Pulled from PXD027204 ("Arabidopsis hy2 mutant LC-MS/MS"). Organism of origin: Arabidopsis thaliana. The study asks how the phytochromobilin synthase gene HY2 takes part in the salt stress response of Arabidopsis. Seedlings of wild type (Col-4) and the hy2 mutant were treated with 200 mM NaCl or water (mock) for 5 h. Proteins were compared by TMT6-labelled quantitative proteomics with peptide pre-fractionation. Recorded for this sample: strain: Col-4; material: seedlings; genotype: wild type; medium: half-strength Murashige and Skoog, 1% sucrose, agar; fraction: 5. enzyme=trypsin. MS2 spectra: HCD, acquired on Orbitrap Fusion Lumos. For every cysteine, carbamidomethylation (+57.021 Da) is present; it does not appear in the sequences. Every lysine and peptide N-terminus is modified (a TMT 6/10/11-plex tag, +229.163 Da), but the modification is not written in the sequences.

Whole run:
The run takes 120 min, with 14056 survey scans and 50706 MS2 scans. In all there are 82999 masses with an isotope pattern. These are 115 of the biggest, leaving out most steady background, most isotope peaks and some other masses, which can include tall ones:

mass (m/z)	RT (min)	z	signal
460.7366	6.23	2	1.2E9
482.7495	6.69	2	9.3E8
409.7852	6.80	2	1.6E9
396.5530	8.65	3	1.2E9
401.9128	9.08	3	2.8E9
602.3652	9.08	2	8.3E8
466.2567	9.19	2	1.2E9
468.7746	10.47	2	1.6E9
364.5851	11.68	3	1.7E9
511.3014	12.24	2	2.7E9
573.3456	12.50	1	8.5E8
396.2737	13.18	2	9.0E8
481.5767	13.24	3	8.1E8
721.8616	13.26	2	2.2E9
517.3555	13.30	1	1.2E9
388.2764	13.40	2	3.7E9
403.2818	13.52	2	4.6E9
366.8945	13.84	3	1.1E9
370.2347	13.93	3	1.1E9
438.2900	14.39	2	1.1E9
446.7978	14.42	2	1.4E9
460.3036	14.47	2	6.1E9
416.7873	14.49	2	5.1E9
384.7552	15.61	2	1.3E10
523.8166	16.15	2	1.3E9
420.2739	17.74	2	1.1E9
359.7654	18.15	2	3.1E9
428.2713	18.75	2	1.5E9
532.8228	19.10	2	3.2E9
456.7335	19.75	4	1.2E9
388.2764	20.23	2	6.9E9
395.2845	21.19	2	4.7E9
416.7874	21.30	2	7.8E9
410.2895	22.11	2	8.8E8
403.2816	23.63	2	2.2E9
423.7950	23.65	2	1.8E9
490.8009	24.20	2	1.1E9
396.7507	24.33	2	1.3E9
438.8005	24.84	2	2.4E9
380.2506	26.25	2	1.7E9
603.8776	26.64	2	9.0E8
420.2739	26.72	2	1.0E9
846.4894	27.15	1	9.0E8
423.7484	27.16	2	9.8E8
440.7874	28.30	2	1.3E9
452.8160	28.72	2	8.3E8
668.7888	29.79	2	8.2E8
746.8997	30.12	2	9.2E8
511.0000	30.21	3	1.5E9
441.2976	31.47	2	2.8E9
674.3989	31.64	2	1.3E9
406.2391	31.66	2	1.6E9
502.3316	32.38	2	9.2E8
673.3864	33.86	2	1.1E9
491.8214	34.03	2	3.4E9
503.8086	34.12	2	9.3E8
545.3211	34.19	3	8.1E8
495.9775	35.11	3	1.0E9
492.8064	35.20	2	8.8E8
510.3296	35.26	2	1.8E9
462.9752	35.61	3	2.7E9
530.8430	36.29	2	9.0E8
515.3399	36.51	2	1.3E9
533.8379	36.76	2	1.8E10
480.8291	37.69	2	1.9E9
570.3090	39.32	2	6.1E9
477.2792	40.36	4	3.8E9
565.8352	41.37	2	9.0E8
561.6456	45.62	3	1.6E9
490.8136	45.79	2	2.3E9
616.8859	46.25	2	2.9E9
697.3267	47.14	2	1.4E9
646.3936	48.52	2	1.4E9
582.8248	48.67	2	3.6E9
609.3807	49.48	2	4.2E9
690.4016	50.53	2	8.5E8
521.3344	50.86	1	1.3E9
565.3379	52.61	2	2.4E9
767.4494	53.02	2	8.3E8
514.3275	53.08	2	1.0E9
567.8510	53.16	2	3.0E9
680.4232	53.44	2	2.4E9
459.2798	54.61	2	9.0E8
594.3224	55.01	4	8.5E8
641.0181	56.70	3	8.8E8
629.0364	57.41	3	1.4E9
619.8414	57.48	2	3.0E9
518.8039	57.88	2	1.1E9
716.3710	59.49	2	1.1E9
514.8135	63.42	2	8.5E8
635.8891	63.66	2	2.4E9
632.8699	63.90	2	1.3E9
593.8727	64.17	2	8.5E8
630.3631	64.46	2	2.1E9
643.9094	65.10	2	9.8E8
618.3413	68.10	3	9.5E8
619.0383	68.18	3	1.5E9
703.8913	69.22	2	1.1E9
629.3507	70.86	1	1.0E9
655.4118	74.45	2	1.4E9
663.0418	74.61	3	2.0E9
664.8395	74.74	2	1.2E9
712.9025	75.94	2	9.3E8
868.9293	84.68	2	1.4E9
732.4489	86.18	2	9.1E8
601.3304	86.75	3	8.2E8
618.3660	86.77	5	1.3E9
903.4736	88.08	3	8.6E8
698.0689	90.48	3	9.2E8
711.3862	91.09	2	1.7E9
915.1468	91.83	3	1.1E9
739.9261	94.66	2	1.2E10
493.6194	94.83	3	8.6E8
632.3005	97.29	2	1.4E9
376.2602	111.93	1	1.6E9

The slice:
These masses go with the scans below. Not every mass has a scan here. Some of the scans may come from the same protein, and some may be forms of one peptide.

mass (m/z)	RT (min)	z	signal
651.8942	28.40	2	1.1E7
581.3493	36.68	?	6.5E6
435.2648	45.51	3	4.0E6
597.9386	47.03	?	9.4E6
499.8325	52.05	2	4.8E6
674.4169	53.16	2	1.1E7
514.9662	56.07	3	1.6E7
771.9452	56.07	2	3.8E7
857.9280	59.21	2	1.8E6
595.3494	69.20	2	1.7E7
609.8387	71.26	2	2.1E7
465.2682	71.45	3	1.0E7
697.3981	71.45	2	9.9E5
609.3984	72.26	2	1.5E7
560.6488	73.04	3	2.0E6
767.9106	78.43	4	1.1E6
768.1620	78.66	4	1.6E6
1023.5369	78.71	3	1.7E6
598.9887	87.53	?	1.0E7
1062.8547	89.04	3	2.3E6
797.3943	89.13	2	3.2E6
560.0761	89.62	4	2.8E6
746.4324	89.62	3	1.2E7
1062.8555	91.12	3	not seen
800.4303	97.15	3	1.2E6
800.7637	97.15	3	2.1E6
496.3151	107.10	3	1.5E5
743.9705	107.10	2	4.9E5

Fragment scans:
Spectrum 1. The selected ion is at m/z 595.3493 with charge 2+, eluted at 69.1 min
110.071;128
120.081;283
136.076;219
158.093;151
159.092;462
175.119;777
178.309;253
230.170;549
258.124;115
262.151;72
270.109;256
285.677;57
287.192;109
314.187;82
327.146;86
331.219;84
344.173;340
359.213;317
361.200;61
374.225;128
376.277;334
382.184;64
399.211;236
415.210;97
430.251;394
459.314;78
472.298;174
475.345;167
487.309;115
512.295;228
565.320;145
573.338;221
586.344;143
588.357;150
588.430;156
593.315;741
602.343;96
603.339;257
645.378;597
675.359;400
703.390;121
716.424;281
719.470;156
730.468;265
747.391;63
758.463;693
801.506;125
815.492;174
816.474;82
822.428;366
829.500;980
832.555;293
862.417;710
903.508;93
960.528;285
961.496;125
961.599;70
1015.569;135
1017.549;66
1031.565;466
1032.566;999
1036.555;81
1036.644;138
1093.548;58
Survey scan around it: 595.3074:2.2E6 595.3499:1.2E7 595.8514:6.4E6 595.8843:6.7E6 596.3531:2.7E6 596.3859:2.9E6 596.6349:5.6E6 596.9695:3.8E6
Peak annotations:
829.500 b7
175.119 y1
758.463 b6
645.378 b5
230.170 whole tag
159.092 Imm-W
344.173 y2-17
730.468 a6
158.093 y1-17
588.357 b4
586.344 p-18^2
374.225 b2
801.506 a7
703.390 y6
487.309 b3
287.192 b1
415.210 y3-17
602.343 y5
903.508 y8
816.474 y7
459.314 a3
361.200 y2
Peptide call: GSLTGLAWR
Est. probability: 99%
Protein: Equilibrative nucleotide transporter 1 (ENT1, Q8VXY7)

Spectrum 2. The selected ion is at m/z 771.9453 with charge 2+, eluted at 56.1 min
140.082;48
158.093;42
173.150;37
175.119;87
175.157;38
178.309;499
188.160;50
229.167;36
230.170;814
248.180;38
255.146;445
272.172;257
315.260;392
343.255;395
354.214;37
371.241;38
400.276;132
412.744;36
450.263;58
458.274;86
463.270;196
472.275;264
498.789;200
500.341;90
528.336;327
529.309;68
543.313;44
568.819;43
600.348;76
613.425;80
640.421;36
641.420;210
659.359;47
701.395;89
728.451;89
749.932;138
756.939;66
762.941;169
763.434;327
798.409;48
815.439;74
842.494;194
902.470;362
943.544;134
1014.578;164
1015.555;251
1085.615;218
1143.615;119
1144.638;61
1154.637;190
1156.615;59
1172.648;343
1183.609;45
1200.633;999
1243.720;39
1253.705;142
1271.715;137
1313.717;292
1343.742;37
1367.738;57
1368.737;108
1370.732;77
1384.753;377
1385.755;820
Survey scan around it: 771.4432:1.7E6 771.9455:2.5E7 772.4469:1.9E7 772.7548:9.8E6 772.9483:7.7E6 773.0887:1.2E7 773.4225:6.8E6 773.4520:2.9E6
Peak annotations:
1200.633 y12
230.170 whole tag
255.146 y2-17
343.255 b1
315.260 a1
902.470 y9
1172.648 b10
528.336 b3
763.434 p-17^2
272.172 y2
1015.555 y10
1085.615 b9
641.420 b4
842.494 b6
1154.637 b10-18
762.941 p-18^2
1014.578 b8
1253.705 b11-18
1271.715 b11
943.544 b7
400.276 b2
1143.615 y11
500.341 a3
701.395 y7
728.451 b5
175.119 y1
458.274 y4
613.425 a4
600.348 y6
815.439 y8
529.309 y5
798.409 y8-17
1183.609 y12-17
158.093 y1-17
1243.720 a11
371.241 y3
354.214 y3-17
Peptide call: IGQLSNTAASVPR
Est. probability: 99%
Protein: Probable beta-D-xylosidase 6 (BXL6, Q9LXA8)

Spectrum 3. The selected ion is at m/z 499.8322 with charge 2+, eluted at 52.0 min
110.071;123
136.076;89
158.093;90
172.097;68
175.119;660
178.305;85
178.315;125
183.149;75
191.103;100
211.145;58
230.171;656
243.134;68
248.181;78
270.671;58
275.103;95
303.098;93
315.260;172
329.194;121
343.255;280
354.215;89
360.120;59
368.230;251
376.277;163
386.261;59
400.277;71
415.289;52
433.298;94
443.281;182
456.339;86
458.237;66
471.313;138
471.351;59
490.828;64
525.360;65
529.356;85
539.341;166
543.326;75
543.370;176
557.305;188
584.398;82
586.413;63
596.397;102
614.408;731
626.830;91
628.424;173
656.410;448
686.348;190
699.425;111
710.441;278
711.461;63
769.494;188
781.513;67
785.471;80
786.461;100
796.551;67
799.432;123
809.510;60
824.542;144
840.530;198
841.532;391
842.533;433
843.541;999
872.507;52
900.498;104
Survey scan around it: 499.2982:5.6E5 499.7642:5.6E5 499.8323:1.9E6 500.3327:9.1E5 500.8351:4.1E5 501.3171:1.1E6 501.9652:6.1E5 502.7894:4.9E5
Peak annotations:
614.408 b4
175.119 y1
230.171 whole tag
656.410 y6
343.255 b1
368.230 y3-17
543.370 b3
315.260 a1
824.542 b6
596.397 b4-18
158.093 y1-17
456.339 b2
543.326 y5
796.551 a6
525.360 b3-18
490.828 p-18^2
586.413 a4
711.461 b5
Peptide call: ILSAPIR
Est. probability: 99%
Protein: Probable beta-D-xylosidase 6 (BXL6, Q9LXA8)

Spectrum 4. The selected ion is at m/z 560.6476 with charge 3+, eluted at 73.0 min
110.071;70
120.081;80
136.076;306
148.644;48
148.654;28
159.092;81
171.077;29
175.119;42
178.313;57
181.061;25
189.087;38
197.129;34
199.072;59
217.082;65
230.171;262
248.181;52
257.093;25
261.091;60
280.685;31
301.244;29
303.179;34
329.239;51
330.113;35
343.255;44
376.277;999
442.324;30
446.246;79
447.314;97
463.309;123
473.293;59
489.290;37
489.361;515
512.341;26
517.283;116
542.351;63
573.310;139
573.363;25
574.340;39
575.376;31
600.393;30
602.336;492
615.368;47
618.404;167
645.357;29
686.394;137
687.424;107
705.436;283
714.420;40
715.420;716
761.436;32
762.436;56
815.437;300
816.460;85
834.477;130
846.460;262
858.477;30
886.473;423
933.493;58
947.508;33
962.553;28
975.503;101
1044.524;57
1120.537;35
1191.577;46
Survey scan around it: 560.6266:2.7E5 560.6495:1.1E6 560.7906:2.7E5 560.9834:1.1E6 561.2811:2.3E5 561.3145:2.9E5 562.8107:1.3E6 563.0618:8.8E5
Peak annotations:
376.277 y1
715.420 b5
489.361 y2
602.336 b4
705.436 y4
846.460 b6
230.171 whole tag
618.404 y3
834.477 y5
687.424 y4-18
975.503 b7
217.082 int SE
261.091 int ME
199.072 int SE-18
473.293 b3
1044.524 b8-18
329.239 b1
1191.577 b9
574.340 a4
189.087 int SE-28
947.508 y6-18
600.393 y3-18
301.244 a1
Peptide call: VGSELMESEIK
Est. probability: 99%
Protein: Calcium-dependent protein kinase 11 (CPK11, Q39016) (or a close relative)

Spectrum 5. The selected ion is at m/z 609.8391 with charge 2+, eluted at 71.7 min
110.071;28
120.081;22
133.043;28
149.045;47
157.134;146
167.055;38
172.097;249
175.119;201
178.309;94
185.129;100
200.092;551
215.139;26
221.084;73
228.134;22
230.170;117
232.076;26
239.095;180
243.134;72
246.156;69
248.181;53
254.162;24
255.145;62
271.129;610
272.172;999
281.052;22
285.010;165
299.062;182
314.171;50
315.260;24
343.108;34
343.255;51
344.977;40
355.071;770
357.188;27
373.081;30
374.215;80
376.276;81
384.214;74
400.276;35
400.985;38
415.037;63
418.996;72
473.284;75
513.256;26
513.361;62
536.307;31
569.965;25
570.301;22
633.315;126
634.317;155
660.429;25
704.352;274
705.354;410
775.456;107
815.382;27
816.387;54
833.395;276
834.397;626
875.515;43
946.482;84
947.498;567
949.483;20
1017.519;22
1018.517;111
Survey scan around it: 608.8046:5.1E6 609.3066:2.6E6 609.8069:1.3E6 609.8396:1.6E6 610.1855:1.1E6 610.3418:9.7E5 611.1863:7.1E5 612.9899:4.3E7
Peak annotations:
272.172 y2
947.498 b7
175.119 y1
230.170 whole tag
775.456 b5
513.361 b3
255.145 y2-17
343.255 b1
400.276 b2
660.429 b4
315.260 a1
254.162 y2-18
120.081 Imm-F
Peptide call: LGLFDGDPR
Est. probability: 99%
Protein: Probable beta-D-xylosidase 6 (BXL6, Q9LXA8)

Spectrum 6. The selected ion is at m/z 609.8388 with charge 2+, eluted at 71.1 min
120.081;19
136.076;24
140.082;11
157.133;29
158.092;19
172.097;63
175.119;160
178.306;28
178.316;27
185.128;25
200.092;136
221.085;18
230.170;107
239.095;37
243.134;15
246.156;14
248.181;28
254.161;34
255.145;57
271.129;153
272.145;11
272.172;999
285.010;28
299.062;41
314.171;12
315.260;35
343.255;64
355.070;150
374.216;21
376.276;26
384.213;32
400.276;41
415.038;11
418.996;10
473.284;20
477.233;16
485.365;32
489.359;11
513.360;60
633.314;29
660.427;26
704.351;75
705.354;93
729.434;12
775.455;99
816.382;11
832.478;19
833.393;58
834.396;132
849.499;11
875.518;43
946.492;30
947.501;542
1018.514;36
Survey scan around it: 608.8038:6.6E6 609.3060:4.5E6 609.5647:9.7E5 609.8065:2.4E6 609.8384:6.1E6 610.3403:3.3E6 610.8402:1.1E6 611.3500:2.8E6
Same precursor as scan 5. The peaks in common include that scan's b1, b2, b3, b4, b5, b7, y1 and y2.
Peak annotations:
272.172 y2
947.501 b7
175.119 y1
230.170 whole tag
775.455 b5
343.255 b1
513.360 b3
255.145 y2-17
400.276 b2
315.260 a1
254.161 y2-18
485.365 a3
660.427 b4
158.092 y1-17
120.081 Imm-F
832.478 b6
Peptide call: LGLFDGDPR
Est. probability: 99%
Protein: Probable beta-D-xylosidase 6 (BXL6, Q9LXA8)

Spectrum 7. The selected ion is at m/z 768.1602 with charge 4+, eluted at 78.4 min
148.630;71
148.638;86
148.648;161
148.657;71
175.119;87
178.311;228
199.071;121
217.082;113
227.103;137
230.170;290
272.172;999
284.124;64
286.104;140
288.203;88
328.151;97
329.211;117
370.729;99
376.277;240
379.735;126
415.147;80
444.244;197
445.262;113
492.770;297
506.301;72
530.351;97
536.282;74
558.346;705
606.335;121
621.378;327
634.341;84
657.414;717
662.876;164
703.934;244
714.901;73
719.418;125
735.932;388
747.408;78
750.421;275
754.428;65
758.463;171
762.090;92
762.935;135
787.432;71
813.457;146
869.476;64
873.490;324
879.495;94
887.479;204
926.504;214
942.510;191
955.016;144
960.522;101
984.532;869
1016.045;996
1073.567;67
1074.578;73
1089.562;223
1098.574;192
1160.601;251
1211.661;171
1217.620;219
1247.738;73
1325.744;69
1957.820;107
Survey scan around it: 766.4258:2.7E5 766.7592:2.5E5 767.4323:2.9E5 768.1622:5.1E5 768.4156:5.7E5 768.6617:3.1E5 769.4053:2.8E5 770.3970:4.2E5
Peak annotations:
984.532 y7
657.414 b5
558.346 b4
621.378 y4
873.490 b7
492.770 y7^2
230.170 whole tag
750.421 y5
1160.601 b10
376.277 y1
1089.562 b9
1217.620 b11
926.504 y15^2
887.479 y6
444.244 y6^2
1098.574 y8
942.510 b8-18
1211.661 y9
758.463 b6
662.876 y10^2
813.457 y13^2
955.016 y16^2
227.103 int PE
762.935 y12^2
719.418 y11^2
199.071 int TD-18
606.335 y9^2
217.082 int TD
445.262 b3
960.522 b8
328.151 int PET
530.351 a4
754.428 y12-17^2
284.124 int GPE
869.476 y6-18
Peptide call: SAGIVTDSEAGPETSLLLNPHEGSTK with an M+1 precursor
Est. probability: 99%
Protein: Equilibrative nucleotide transporter 1 (ENT1, Q8VXY7)

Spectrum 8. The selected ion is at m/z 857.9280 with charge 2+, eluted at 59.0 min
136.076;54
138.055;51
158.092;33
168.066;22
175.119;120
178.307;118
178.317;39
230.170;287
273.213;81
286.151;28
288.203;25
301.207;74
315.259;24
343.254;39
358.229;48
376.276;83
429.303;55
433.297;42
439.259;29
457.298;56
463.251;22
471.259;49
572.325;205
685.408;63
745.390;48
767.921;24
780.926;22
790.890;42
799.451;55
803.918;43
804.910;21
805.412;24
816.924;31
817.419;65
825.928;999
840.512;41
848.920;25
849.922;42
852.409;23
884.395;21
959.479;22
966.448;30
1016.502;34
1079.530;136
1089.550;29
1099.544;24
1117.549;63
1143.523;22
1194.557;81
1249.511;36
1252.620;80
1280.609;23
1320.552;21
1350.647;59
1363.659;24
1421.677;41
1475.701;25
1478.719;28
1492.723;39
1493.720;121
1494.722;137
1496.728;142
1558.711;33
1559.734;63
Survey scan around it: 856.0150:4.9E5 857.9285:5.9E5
Peak annotations:
825.928 p-64^2
230.170 whole tag
572.325 b4
1079.530 y9-64
175.119 y1
1194.557 y10-64
273.213 a1
1252.620 a10
301.207 b1
685.408 b5
1117.549 b9
1350.647 y12-64
457.298 b3
799.451 b6
429.303 a3
136.076 Imm-Y
358.229 b2
1016.502 b8
158.092 y1-17
966.448 y8-64
1089.550 a9
848.920 p-18^2
288.203 y2
1363.659 b11-64
1099.544 b9-18
1280.609 b10
1143.523 y9
959.479 b7
Peptide call: AGVDINCGTYM[Oxidation]LR
Est. probability: 99%
Protein: Probable beta-D-xylosidase 6 (BXL6, Q9LXA8)

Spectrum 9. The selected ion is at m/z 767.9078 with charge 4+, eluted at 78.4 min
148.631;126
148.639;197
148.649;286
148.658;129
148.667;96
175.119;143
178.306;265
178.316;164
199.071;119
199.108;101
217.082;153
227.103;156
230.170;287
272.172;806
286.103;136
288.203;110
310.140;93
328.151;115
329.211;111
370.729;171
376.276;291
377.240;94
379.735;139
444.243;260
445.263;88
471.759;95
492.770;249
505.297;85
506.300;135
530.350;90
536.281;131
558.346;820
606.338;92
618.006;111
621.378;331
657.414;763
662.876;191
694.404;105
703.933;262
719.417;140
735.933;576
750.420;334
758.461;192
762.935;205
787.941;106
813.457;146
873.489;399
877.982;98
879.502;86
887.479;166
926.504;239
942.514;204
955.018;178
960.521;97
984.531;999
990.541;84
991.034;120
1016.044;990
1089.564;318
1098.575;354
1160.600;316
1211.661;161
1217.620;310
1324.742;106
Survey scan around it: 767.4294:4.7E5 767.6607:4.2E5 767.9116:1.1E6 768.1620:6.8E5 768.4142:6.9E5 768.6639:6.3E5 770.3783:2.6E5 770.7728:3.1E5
Peak annotations:
984.531 y7
558.346 b4
657.414 b5
873.489 b7
1098.575 y8
750.420 y5
621.378 y4
1089.564 b9
1160.600 b10
1217.620 b11
376.276 y1
230.170 whole tag
444.243 y6^2
492.770 y7^2
926.504 y15^2
762.935 y12^2
942.514 b8-18
758.461 b6
662.876 y10^2
955.018 y16^2
887.479 y6
1211.661 y9
227.103 int PE
217.082 int TD
813.457 y13^2
719.417 y11^2
991.034 y17^2 M+1
199.071 int TD-18
328.151 int PET
618.006 y15^3
1324.742 y10
199.108 int PE-28
877.982 y14^2
960.521 b8
310.140 int PET-18
606.338 y9^2
530.350 a4
445.263 b3
990.541 y17^2
Peptide call: SAGIVTDSEAGPETSLLLNPHEGSTK
Est. probability: 99%
Protein: Equilibrative nucleotide transporter 1 (ENT1, Q8VXY7)

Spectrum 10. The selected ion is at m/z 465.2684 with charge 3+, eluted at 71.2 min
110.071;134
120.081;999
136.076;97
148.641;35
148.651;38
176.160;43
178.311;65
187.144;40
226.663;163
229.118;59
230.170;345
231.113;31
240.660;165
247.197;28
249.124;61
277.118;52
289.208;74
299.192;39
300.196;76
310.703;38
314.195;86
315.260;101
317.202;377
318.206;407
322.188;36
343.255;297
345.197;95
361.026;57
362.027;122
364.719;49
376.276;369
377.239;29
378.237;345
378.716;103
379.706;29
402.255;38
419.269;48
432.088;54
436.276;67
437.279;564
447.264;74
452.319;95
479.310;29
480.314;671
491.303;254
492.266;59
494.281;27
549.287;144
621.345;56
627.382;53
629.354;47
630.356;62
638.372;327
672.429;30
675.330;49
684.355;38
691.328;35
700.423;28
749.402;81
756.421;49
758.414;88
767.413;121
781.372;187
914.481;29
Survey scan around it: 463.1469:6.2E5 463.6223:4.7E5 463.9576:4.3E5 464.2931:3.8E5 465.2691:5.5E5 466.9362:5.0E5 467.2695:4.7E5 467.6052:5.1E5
Peak annotations:
120.081 Imm-F
480.314 b2
376.276 y1
230.170 whole tag
638.372 y3
343.255 b1
491.303 y2
240.660 b2^2
110.071 Imm-H
767.413 y4
378.716 b4^2
315.260 a1
452.319 a2
314.195 b3^2
749.402 y4-18
249.124 int FE-28
621.345 y3-17
627.382 b3
277.118 int FE
756.421 b4
914.481 y5
Peptide call: IHFEFDK
Est. probability: 99%
Protein: NAD(P)H-quinone oxidoreductase subunit I, chloroplastic (ndhI, P56755)

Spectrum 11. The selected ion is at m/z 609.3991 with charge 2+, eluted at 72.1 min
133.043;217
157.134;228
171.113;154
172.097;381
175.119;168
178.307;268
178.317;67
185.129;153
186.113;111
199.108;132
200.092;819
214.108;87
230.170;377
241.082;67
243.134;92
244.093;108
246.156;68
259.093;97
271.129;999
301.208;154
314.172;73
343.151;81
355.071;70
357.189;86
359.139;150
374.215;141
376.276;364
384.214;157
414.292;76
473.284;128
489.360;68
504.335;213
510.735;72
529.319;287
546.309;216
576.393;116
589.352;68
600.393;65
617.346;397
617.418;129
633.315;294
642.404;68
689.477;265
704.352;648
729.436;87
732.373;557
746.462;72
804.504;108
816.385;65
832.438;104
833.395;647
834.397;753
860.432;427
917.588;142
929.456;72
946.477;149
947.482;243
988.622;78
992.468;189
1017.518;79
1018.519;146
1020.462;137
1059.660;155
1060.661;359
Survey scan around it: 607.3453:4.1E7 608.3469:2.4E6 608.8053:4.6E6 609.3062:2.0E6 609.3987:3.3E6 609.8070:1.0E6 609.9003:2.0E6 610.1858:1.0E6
Peak annotations:
230.170 whole tag
376.276 y1
529.319 b3
689.477 y4
301.208 b1
917.588 y6
576.393 y3
804.504 y5
729.436 b5
414.292 b2
642.404 b4
489.360 y2
600.393 p-18^2
Peptide call: ALDISLK
Est. probability: 90%
Protein: Nicotinate-nucleotide pyrophosphorylase [carboxylating], chloroplastic (QPT, Q9ZU32)

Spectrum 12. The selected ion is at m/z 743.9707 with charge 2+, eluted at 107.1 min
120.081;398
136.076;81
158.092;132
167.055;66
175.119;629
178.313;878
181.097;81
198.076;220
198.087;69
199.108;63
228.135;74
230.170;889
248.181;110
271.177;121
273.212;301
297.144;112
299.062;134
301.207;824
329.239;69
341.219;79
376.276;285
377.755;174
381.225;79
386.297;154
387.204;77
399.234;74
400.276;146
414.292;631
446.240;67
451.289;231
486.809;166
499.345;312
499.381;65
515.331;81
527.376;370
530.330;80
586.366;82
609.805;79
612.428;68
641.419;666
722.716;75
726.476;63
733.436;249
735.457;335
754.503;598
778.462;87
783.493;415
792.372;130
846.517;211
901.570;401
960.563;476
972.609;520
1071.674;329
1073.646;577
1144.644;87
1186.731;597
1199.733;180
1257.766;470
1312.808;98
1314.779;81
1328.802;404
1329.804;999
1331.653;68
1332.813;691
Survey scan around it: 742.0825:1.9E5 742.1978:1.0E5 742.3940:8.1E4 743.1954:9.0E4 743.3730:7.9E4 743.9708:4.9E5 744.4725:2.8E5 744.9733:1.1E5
Peak annotations:
230.170 whole tag
301.207 b1
641.419 b4
414.292 b2
175.119 y1
754.503 b5
1186.731 y10
1073.646 y9
972.609 b7
960.563 y8
901.570 b6
120.081 Imm-F
527.376 b3
735.457 p-17^2
1071.674 b8
273.212 a1
733.436 y6
846.517 y7
1199.733 b9
386.297 a2
158.092 y1-17
271.177 y2-17
1312.808 b10
586.366 y5
515.331 y4
341.219 int LLN
399.234 y3-17
228.135 int LN
446.240 int NLFA
499.381 a3
Peptide call: ALLNLFAVQLR
Est. probability: 99%
Protein: Probable beta-D-xylosidase 6 (BXL6, Q9LXA8)

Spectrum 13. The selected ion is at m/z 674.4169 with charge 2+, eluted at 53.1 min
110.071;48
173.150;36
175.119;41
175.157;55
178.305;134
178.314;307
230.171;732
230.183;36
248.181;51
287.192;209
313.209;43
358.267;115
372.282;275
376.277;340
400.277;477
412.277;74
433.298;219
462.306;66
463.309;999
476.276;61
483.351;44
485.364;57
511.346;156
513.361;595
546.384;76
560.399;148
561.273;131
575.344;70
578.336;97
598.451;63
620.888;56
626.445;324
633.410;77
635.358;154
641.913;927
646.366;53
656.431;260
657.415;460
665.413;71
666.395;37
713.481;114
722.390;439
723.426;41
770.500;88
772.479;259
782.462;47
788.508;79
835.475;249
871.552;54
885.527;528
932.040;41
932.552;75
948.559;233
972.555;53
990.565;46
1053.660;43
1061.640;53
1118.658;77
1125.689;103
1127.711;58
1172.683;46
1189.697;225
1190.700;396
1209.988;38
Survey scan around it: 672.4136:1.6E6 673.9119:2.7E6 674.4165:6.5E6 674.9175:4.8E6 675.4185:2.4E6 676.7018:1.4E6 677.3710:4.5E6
Peak annotations:
463.309 y2
230.171 whole tag
513.361 b3
885.527 b7
400.277 b2
722.390 y5
376.277 y1
626.445 b4
372.282 a2
835.475 y6
948.559 y7
287.192 b1
635.358 y4
358.267 y1-18
713.481 b5
578.336 y3
770.500 b6
665.413 p-18^2
598.451 a4
485.364 a3
972.555 b8
1061.640 y8
Peptide call: GILISGDSK
Est. probability: 99%
Protein: Actin-interacting protein 1-1 (AIP1-1, Q9ZU34)

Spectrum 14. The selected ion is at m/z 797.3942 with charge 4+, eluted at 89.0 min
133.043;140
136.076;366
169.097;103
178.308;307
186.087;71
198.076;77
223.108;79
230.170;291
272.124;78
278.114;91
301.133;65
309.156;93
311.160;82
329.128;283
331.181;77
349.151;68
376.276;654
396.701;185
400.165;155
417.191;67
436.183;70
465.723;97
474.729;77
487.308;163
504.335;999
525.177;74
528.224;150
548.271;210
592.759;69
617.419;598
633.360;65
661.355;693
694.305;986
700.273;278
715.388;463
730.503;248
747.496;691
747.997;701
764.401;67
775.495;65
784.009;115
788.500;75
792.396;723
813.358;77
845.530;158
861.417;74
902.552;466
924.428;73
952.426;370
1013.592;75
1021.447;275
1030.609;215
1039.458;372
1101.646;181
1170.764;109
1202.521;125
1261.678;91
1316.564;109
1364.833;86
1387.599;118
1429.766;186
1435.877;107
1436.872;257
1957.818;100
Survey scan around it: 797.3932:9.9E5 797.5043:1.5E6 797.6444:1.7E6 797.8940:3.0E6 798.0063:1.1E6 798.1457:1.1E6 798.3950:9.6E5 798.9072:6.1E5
Peak annotations:
504.335 y2
792.396 b5
661.355 b4
376.276 y1
617.419 y3
902.552 y6
715.388 y11^2
1039.458 b7
952.426 b6
136.076 Imm-Y
230.170 whole tag
329.128 int PAC
1021.447 b7-18
730.503 y4
1030.609 y7
548.271 b3
1429.766 y11
1101.646 y8
487.308 y2-17
845.530 y5
400.165 int PACA
528.224 int PACAQ
133.043 Imm-C(cam)
1202.521 b8
1387.599 b10
1316.564 b9
169.097 int PA
1261.678 y9
278.114 int YN
272.124 int VN[Deamidated]G
1013.592 y7-17
525.177 int CSYN
924.428 a6
186.087 int NA
436.183 int SYNA
349.151 int YNA
764.401 a5
633.360 a4
Peptide call: ASCLMCSYNAVN[Deamidated]GVPACAQGDLLQK
Est. probability: 85%
Protein: Probable beta-D-xylosidase 6 (BXL6, Q9LXA8)

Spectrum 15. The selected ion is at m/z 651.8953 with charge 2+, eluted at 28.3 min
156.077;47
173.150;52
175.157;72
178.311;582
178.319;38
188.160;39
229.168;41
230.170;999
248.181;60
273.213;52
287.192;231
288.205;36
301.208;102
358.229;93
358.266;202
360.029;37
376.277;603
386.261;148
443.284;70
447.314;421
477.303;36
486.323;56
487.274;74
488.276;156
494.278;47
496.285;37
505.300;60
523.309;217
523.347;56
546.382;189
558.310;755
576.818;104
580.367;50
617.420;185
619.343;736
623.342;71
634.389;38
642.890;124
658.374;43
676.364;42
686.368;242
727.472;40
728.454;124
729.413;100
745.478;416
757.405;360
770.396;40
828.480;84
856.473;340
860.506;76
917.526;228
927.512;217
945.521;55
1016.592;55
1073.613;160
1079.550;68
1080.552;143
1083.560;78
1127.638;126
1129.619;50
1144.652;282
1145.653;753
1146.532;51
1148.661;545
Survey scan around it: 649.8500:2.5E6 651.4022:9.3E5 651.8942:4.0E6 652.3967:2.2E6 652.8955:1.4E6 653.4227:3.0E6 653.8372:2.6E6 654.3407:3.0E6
Peak annotations:
230.170 whole tag
558.310 b4
376.277 y1
447.314 y2
745.478 y5
757.405 b6
856.473 b7
686.368 b5
287.192 b1
917.526 y7
927.512 b8
358.266 a2
546.382 y3
617.420 y4
386.261 b2
642.890 p-18^2
728.454 y5-17
729.413 a6
828.480 a7
860.506 y6
443.284 b3
1016.592 y8
658.374 a5
Peptide call: GVGDQAVAK
Est. probability: 99%
Protein: hypothetical protein (AT9943_LOCUS3775, A0A7G2E1W3)

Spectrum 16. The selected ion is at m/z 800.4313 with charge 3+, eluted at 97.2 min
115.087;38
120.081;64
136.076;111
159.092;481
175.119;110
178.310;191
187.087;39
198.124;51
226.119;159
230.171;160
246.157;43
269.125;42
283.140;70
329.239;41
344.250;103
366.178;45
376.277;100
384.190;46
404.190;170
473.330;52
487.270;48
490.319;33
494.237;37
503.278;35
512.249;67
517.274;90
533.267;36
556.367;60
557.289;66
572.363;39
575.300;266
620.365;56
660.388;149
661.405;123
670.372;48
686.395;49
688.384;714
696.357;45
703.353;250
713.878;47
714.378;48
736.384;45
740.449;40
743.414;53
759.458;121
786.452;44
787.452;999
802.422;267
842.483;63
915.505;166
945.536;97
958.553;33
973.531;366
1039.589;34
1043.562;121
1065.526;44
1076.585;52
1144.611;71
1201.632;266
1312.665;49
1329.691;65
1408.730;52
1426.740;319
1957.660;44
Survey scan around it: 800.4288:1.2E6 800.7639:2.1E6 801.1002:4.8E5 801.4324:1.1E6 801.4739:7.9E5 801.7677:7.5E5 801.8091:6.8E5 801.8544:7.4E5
Peak annotations:
787.452 b6
688.384 b5
159.092 Imm-W
973.531 b7
1426.740 y13
802.422 y7
575.300 b4
1201.632 y11
703.353 y6
404.190 y4
915.505 y8
230.171 whole tag
226.119 int PQ
660.388 a5
759.458 a6
1043.562 y9
175.119 y1
945.536 a7
517.274 y5
1144.611 y10
283.140 int PQG
512.249 int PQGTQ
557.289 b4-18
1329.691 y12
1408.730 y13-18
198.124 int PQ-28
1312.665 y12-17
714.378 y13^2 M+1
670.372 b5-18
713.878 y13^2
384.190 int PQGT
Peptide call: NSGSLVWPQGTQIVWIGGDR
Est. probability: 99%
Protein: Protein NBR1 homolog (NBR1, Q9SB64)

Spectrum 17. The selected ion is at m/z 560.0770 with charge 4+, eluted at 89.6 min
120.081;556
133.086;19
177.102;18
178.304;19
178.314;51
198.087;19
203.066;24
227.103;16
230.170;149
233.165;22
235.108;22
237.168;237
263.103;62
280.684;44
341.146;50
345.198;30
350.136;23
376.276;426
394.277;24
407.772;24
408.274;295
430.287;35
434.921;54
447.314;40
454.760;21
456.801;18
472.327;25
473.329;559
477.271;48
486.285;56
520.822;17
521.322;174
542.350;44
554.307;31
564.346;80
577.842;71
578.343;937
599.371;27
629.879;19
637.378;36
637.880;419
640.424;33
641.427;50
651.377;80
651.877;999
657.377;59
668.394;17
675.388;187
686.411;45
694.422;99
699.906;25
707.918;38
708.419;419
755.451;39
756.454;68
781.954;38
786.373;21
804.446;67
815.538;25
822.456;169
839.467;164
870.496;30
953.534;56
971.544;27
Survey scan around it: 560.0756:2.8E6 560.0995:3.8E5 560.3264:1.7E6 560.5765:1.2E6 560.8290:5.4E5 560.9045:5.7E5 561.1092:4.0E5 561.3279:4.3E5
Peak annotations:
651.877 b7^2
578.343 b6^2
473.329 y2
120.081 Imm-F
376.276 y1
708.419 b8^2
408.274 b3^2
237.168 y2^2
675.388 y4
521.322 b5^2
822.456 y5
839.467 b10^2
230.170 whole tag
804.446 y5-18
263.103 int FD
657.377 y4-18
341.146 int PEN
280.684 y3^2
542.350 y3-18
781.954 b9^2
430.287 a2
345.198 b1
699.906 b8-17^2
815.538 b3
203.066 int DS
350.136 int FDS
235.108 int FD-28
456.801 b4^2
227.103 int PE
Peptide call: DLKPENFLFDSPK
Est. probability: 99%
Protein: Calcium-dependent protein kinase 11 (CPK11, Q39016)

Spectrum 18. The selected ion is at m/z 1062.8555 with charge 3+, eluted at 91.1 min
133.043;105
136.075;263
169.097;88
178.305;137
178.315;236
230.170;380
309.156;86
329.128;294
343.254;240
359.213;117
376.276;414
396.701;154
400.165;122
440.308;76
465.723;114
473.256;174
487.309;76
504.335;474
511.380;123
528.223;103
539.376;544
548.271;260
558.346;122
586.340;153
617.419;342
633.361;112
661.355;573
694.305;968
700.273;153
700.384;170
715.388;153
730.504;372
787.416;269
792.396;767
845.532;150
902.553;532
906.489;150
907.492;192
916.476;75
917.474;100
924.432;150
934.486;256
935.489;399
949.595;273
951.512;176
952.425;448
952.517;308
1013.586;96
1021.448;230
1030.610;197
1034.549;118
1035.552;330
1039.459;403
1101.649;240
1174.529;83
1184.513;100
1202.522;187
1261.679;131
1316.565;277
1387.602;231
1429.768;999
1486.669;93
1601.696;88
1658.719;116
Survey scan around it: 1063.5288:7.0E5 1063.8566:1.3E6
The same neutral mass as scan 14, in a different charge state, but 2 min later. The peaks in common include that scan's y4, y5, y6, y7, y8, y9, y11 and y11^2.
Peak annotations:
1429.768 y11
792.396 b5
661.355 b4
902.553 y6
504.335 y2
952.425 b6
376.276 y1
1039.459 b7
230.170 whole tag
730.504 y4
617.419 y3
329.128 int PAC
1316.565 b9
136.075 Imm-Y
548.271 b3
1101.649 y8
1387.602 b10
1021.448 b7-18
1030.610 y7
1202.522 b8
715.388 y11^2
924.432 a6
845.532 y5
1261.679 y9
400.165 int PACA
1658.719 b13
633.361 a4
133.043 Imm-C(cam)
528.223 int PACAQ
1184.513 b8-18
1013.586 y7-17
1486.669 b11
1601.696 b12
169.097 int PA
1174.529 a8
487.309 y2-17
Peptide call: ASCLMCSYNAVN[Deamidated]GVPACAQGDLLQK
Est. probability: 90%
Protein: Probable beta-D-xylosidase 6 (BXL6, Q9LXA8)

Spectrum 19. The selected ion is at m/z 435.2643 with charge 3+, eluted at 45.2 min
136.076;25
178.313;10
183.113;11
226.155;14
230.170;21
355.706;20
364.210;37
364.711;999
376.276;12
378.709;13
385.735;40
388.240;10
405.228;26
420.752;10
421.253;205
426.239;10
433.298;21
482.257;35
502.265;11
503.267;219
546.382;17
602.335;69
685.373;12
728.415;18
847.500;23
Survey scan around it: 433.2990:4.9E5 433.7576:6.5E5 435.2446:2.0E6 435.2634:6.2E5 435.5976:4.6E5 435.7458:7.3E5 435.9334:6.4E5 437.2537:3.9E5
Peak annotations:
482.257 b2
136.076 Imm-Y
433.298 y2
230.170 whole tag
546.382 y3
376.276 y1
Peptide call: DHYLLGK
Est. probability: 90%
Protein: Calcium-dependent protein kinase 11 (CPK11, Q39016) (or a close relative)

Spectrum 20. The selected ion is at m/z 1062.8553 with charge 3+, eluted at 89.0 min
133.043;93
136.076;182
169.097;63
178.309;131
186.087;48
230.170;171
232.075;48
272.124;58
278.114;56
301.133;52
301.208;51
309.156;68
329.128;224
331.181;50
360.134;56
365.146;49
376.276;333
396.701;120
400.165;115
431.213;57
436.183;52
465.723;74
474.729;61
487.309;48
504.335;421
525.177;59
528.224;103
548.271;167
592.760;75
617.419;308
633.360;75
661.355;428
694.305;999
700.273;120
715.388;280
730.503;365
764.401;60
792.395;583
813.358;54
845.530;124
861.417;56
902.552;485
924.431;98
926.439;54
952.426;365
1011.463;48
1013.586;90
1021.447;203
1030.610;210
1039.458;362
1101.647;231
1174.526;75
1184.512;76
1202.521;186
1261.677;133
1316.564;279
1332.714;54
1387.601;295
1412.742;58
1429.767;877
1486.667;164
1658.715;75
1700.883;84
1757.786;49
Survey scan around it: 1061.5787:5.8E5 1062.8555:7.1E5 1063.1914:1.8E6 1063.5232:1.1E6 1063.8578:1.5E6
Same precursor as scan 18, but 2 min earlier. Shared peaks include that scan's y4, y5, y6, y7, y8, y9, y11 and y11^2.
Peak annotations:
1429.767 y11
792.395 b5
902.552 y6
661.355 b4
504.335 y2
952.426 b6
730.503 y4
1039.458 b7
376.276 y1
617.419 y3
1387.601 b10
715.388 y11^2
1316.564 b9
1101.647 y8
329.128 int PAC
1030.610 y7
1021.447 b7-18
1202.521 b8
136.076 Imm-Y
230.170 whole tag
548.271 b3
1486.667 b11
1261.677 y9
845.530 y5
400.165 int PACA
528.224 int PACAQ
924.431 a6
133.043 Imm-C(cam)
1013.586 y7-17
1700.883 y14
1184.512 b8-18
1658.715 b13
633.360 a4
1174.526 a8
169.097 int PA
764.401 a5
525.177 int CSYN
272.124 int VN[Deamidated]G
1412.742 y11-17
360.134 int CAQ
278.114 int YN
1332.714 y10
436.183 int SYNA
301.208 b1
1757.786 b14
365.146 int SYN
232.075 int AC
487.309 y2-17
186.087 int NA
1011.463 a7
Peptide call: ASCLMCSYNAVN[Deamidated]GVPACAQGDLLQK
Est. probability: 90%
Protein: Probable beta-D-xylosidase 6 (BXL6, Q9LXA8)

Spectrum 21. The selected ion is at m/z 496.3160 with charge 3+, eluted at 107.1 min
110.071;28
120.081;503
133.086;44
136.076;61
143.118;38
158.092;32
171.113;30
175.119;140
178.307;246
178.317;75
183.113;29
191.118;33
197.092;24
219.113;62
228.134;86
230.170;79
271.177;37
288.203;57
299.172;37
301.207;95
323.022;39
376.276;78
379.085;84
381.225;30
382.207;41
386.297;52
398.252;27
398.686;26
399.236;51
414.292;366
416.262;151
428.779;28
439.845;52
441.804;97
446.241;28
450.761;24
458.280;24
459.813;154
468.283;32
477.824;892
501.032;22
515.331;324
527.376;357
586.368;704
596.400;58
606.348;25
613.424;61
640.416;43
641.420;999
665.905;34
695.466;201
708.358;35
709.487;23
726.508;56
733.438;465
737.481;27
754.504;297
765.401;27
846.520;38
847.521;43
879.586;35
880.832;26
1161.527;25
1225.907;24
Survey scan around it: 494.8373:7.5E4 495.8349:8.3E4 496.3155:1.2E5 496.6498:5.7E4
Same neutral mass as scan 12, at another charge and at about the same time. Recurring here: scan 12's b3, b4, b5, y1, y4, y5, y6 and y7.
Peak annotations:
641.420 b4
586.368 y5
120.081 Imm-F
733.438 y6
414.292 b2
527.376 b3
515.331 y4
754.504 b5
416.262 y3
175.119 y1
301.207 b1
228.134 int LN
230.170 whole tag
219.113 int FA
613.424 a4
288.203 y2
726.508 a5
386.297 a2
399.236 y3-17
143.118 int AV-28
846.520 y7
299.172 int AVQ
271.177 y2-17
191.118 int FA-28
158.092 y1-17
171.113 int AV
446.241 int NLFA
737.481 b5-17
398.252 y3-18
Peptide call: ALLNLFAVQLR
Est. probability: 99%
Protein: Probable beta-D-xylosidase 6 (BXL6, Q9LXA8)

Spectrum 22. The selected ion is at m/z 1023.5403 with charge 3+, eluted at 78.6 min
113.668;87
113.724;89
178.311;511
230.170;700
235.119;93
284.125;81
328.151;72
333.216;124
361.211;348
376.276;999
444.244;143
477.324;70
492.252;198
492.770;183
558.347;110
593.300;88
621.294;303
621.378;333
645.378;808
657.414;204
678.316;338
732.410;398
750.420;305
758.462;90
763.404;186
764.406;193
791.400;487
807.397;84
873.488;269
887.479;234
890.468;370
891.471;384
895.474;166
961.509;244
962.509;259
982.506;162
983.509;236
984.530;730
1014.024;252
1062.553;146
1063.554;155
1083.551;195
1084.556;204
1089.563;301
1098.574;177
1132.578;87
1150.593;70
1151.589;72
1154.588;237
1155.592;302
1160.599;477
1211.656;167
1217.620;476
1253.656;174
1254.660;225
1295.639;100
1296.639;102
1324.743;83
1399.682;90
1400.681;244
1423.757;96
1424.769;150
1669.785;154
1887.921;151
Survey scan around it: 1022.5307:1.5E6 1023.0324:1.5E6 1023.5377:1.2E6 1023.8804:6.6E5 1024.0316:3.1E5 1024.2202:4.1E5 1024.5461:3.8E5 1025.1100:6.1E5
Same neutral mass as scan 9, in a different charge state and at about the same time. Recurring here: scan 9's y5, y6, y6^2, y7, y7^2, y8, y9 and y10.
Peak annotations:
376.276 y1
984.530 y7
230.170 whole tag
1160.599 b10
1217.620 b11
732.410 y5-18
621.378 y4
750.420 y5
1089.563 b9
873.488 b7
887.479 y6
657.414 b5
492.770 y7^2
1098.574 y8
1211.656 y9
444.244 y6^2
558.347 b4
758.462 b6
1324.743 y10
284.125 int GPE
1151.589 b21-17^2
328.151 int PET
477.324 y2
Peptide call: SAGIVTDSEAGPETSLLLNPHEGSTK
Est. probability: 99%
Protein: Equilibrative nucleotide transporter 1 (ENT1, Q8VXY7)
Probably mixed in: MMEGIVATSYSPGDK (2+), giving b2 492.252, b3 621.294, y4 645.378, b4 678.316, b5 791.400, b6 890.468, y6 895.474, b7 961.509, y7 982.506, b8 1062.553, y8 1083.551, y9 1154.588, y10 1253.656, b11 1399.682, y12 1423.757

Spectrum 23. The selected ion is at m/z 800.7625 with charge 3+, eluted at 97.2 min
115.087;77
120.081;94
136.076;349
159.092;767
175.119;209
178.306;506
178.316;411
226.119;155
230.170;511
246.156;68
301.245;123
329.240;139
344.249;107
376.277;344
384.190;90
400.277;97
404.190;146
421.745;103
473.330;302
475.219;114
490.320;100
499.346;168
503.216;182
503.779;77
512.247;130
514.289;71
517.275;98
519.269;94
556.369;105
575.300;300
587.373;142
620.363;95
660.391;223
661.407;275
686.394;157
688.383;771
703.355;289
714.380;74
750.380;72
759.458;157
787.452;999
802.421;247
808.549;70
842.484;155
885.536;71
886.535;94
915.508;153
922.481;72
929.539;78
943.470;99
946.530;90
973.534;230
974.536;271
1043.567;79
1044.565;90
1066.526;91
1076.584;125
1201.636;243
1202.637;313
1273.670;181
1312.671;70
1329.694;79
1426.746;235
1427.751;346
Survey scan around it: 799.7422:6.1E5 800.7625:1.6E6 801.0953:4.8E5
Peak annotations:
787.452 b6
688.383 b5
159.092 Imm-W
230.170 whole tag
1427.751 y13 M+1
1202.637 y11 M+1
575.300 b4
703.355 y6
974.536 b7 M+1
802.421 y7
1201.636 y11
1426.746 y13
973.534 b7
660.391 a5
175.119 y1
759.458 a6
915.508 y8
404.190 y4
512.247 int PQGTQ
517.275 y5
384.190 int PQGT
1044.565 y9 M+1
1043.567 y9
1329.694 y12
1312.671 y12-17
Peptide call: NSGSLVWPQGTQIVWIGGDR with an M+1 precursor
Est. probability: 99%
Protein: Protein NBR1 homolog (NBR1, Q9SB64)

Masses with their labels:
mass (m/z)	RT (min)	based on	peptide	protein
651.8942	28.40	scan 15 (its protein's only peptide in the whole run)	GVGDQAVAK	hypothetical protein (A0A7G2E1W3) (rests on one peptide)
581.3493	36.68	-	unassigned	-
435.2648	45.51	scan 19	DHYLLGK	CPK11 (or a close relative)
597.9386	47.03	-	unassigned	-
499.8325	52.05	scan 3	ILSAPIR	BXL6
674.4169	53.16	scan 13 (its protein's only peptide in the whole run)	GILISGDSK	AIP1-1 (rests on one peptide)
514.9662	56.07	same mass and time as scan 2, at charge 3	IGQLSNTAASVPR	BXL6
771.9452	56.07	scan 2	IGQLSNTAASVPR	BXL6
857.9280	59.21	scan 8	AGVDINCGTYM[Oxidation]LR	BXL6
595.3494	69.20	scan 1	GSLTGLAWR	ENT1
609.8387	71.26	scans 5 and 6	LGLFDGDPR	BXL6
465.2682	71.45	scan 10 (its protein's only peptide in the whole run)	IHFEFDK	ndhI (rests on one peptide)
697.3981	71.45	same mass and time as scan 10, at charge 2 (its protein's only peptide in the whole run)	IHFEFDK	ndhI (rests on one peptide)
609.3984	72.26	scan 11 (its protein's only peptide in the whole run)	ALDISLK	QPT (rests on one peptide)
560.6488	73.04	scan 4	VGSELMESEIK	CPK11 (or a close relative)
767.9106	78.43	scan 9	SAGIVTDSEAGPETSLLLNPHEGSTK	ENT1
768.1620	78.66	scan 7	SAGIVTDSEAGPETSLLLNPHEGSTK with an M+1 precursor	ENT1
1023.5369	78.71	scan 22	SAGIVTDSEAGPETSLLLNPHEGSTK	ENT1
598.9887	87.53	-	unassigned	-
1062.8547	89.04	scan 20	ASCLMCSYNAVN[Deamidated]GVPACAQGDLLQK	BXL6
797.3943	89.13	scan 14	ASCLMCSYNAVN[Deamidated]GVPACAQGDLLQK	BXL6
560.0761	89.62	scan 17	DLKPENFLFDSPK	CPK11
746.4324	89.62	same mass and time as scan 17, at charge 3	DLKPENFLFDSPK	CPK11
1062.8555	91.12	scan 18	ASCLMCSYNAVN[Deamidated]GVPACAQGDLLQK	BXL6
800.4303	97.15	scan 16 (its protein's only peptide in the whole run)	NSGSLVWPQGTQIVWIGGDR	NBR1 (rests on one peptide)
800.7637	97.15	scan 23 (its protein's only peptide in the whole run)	NSGSLVWPQGTQIVWIGGDR with an M+1 precursor	NBR1 (rests on one peptide)
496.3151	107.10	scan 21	ALLNLFAVQLR	BXL6
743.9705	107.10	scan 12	ALLNLFAVQLR	BXL6

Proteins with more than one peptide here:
- Scans 1, 7, 9 and 22: 2 peptides of Equilibrative nucleotide transporter 1 (ENT1, Q8VXY7). These scans cover residues 29-54 and 279-287 of its 450 residues.
- Scans 2, 3, 5, 6, 8, 12, 14, 18, 20 and 21: 6 peptides of Probable beta-D-xylosidase 6 (BXL6, Q9LXA8). These scans cover residues 66-78, 271-295, 336-348, 367-386 and 652-658 of its 792 residues.
- Scans 4, 17 and 19: 3 peptides of Calcium-dependent protein kinase 11 (CPK11, Q39016). These scans cover residues 24-30, 150-162 and 359-369 of its 495 residues. 2 of the peptides could also come from a close relative.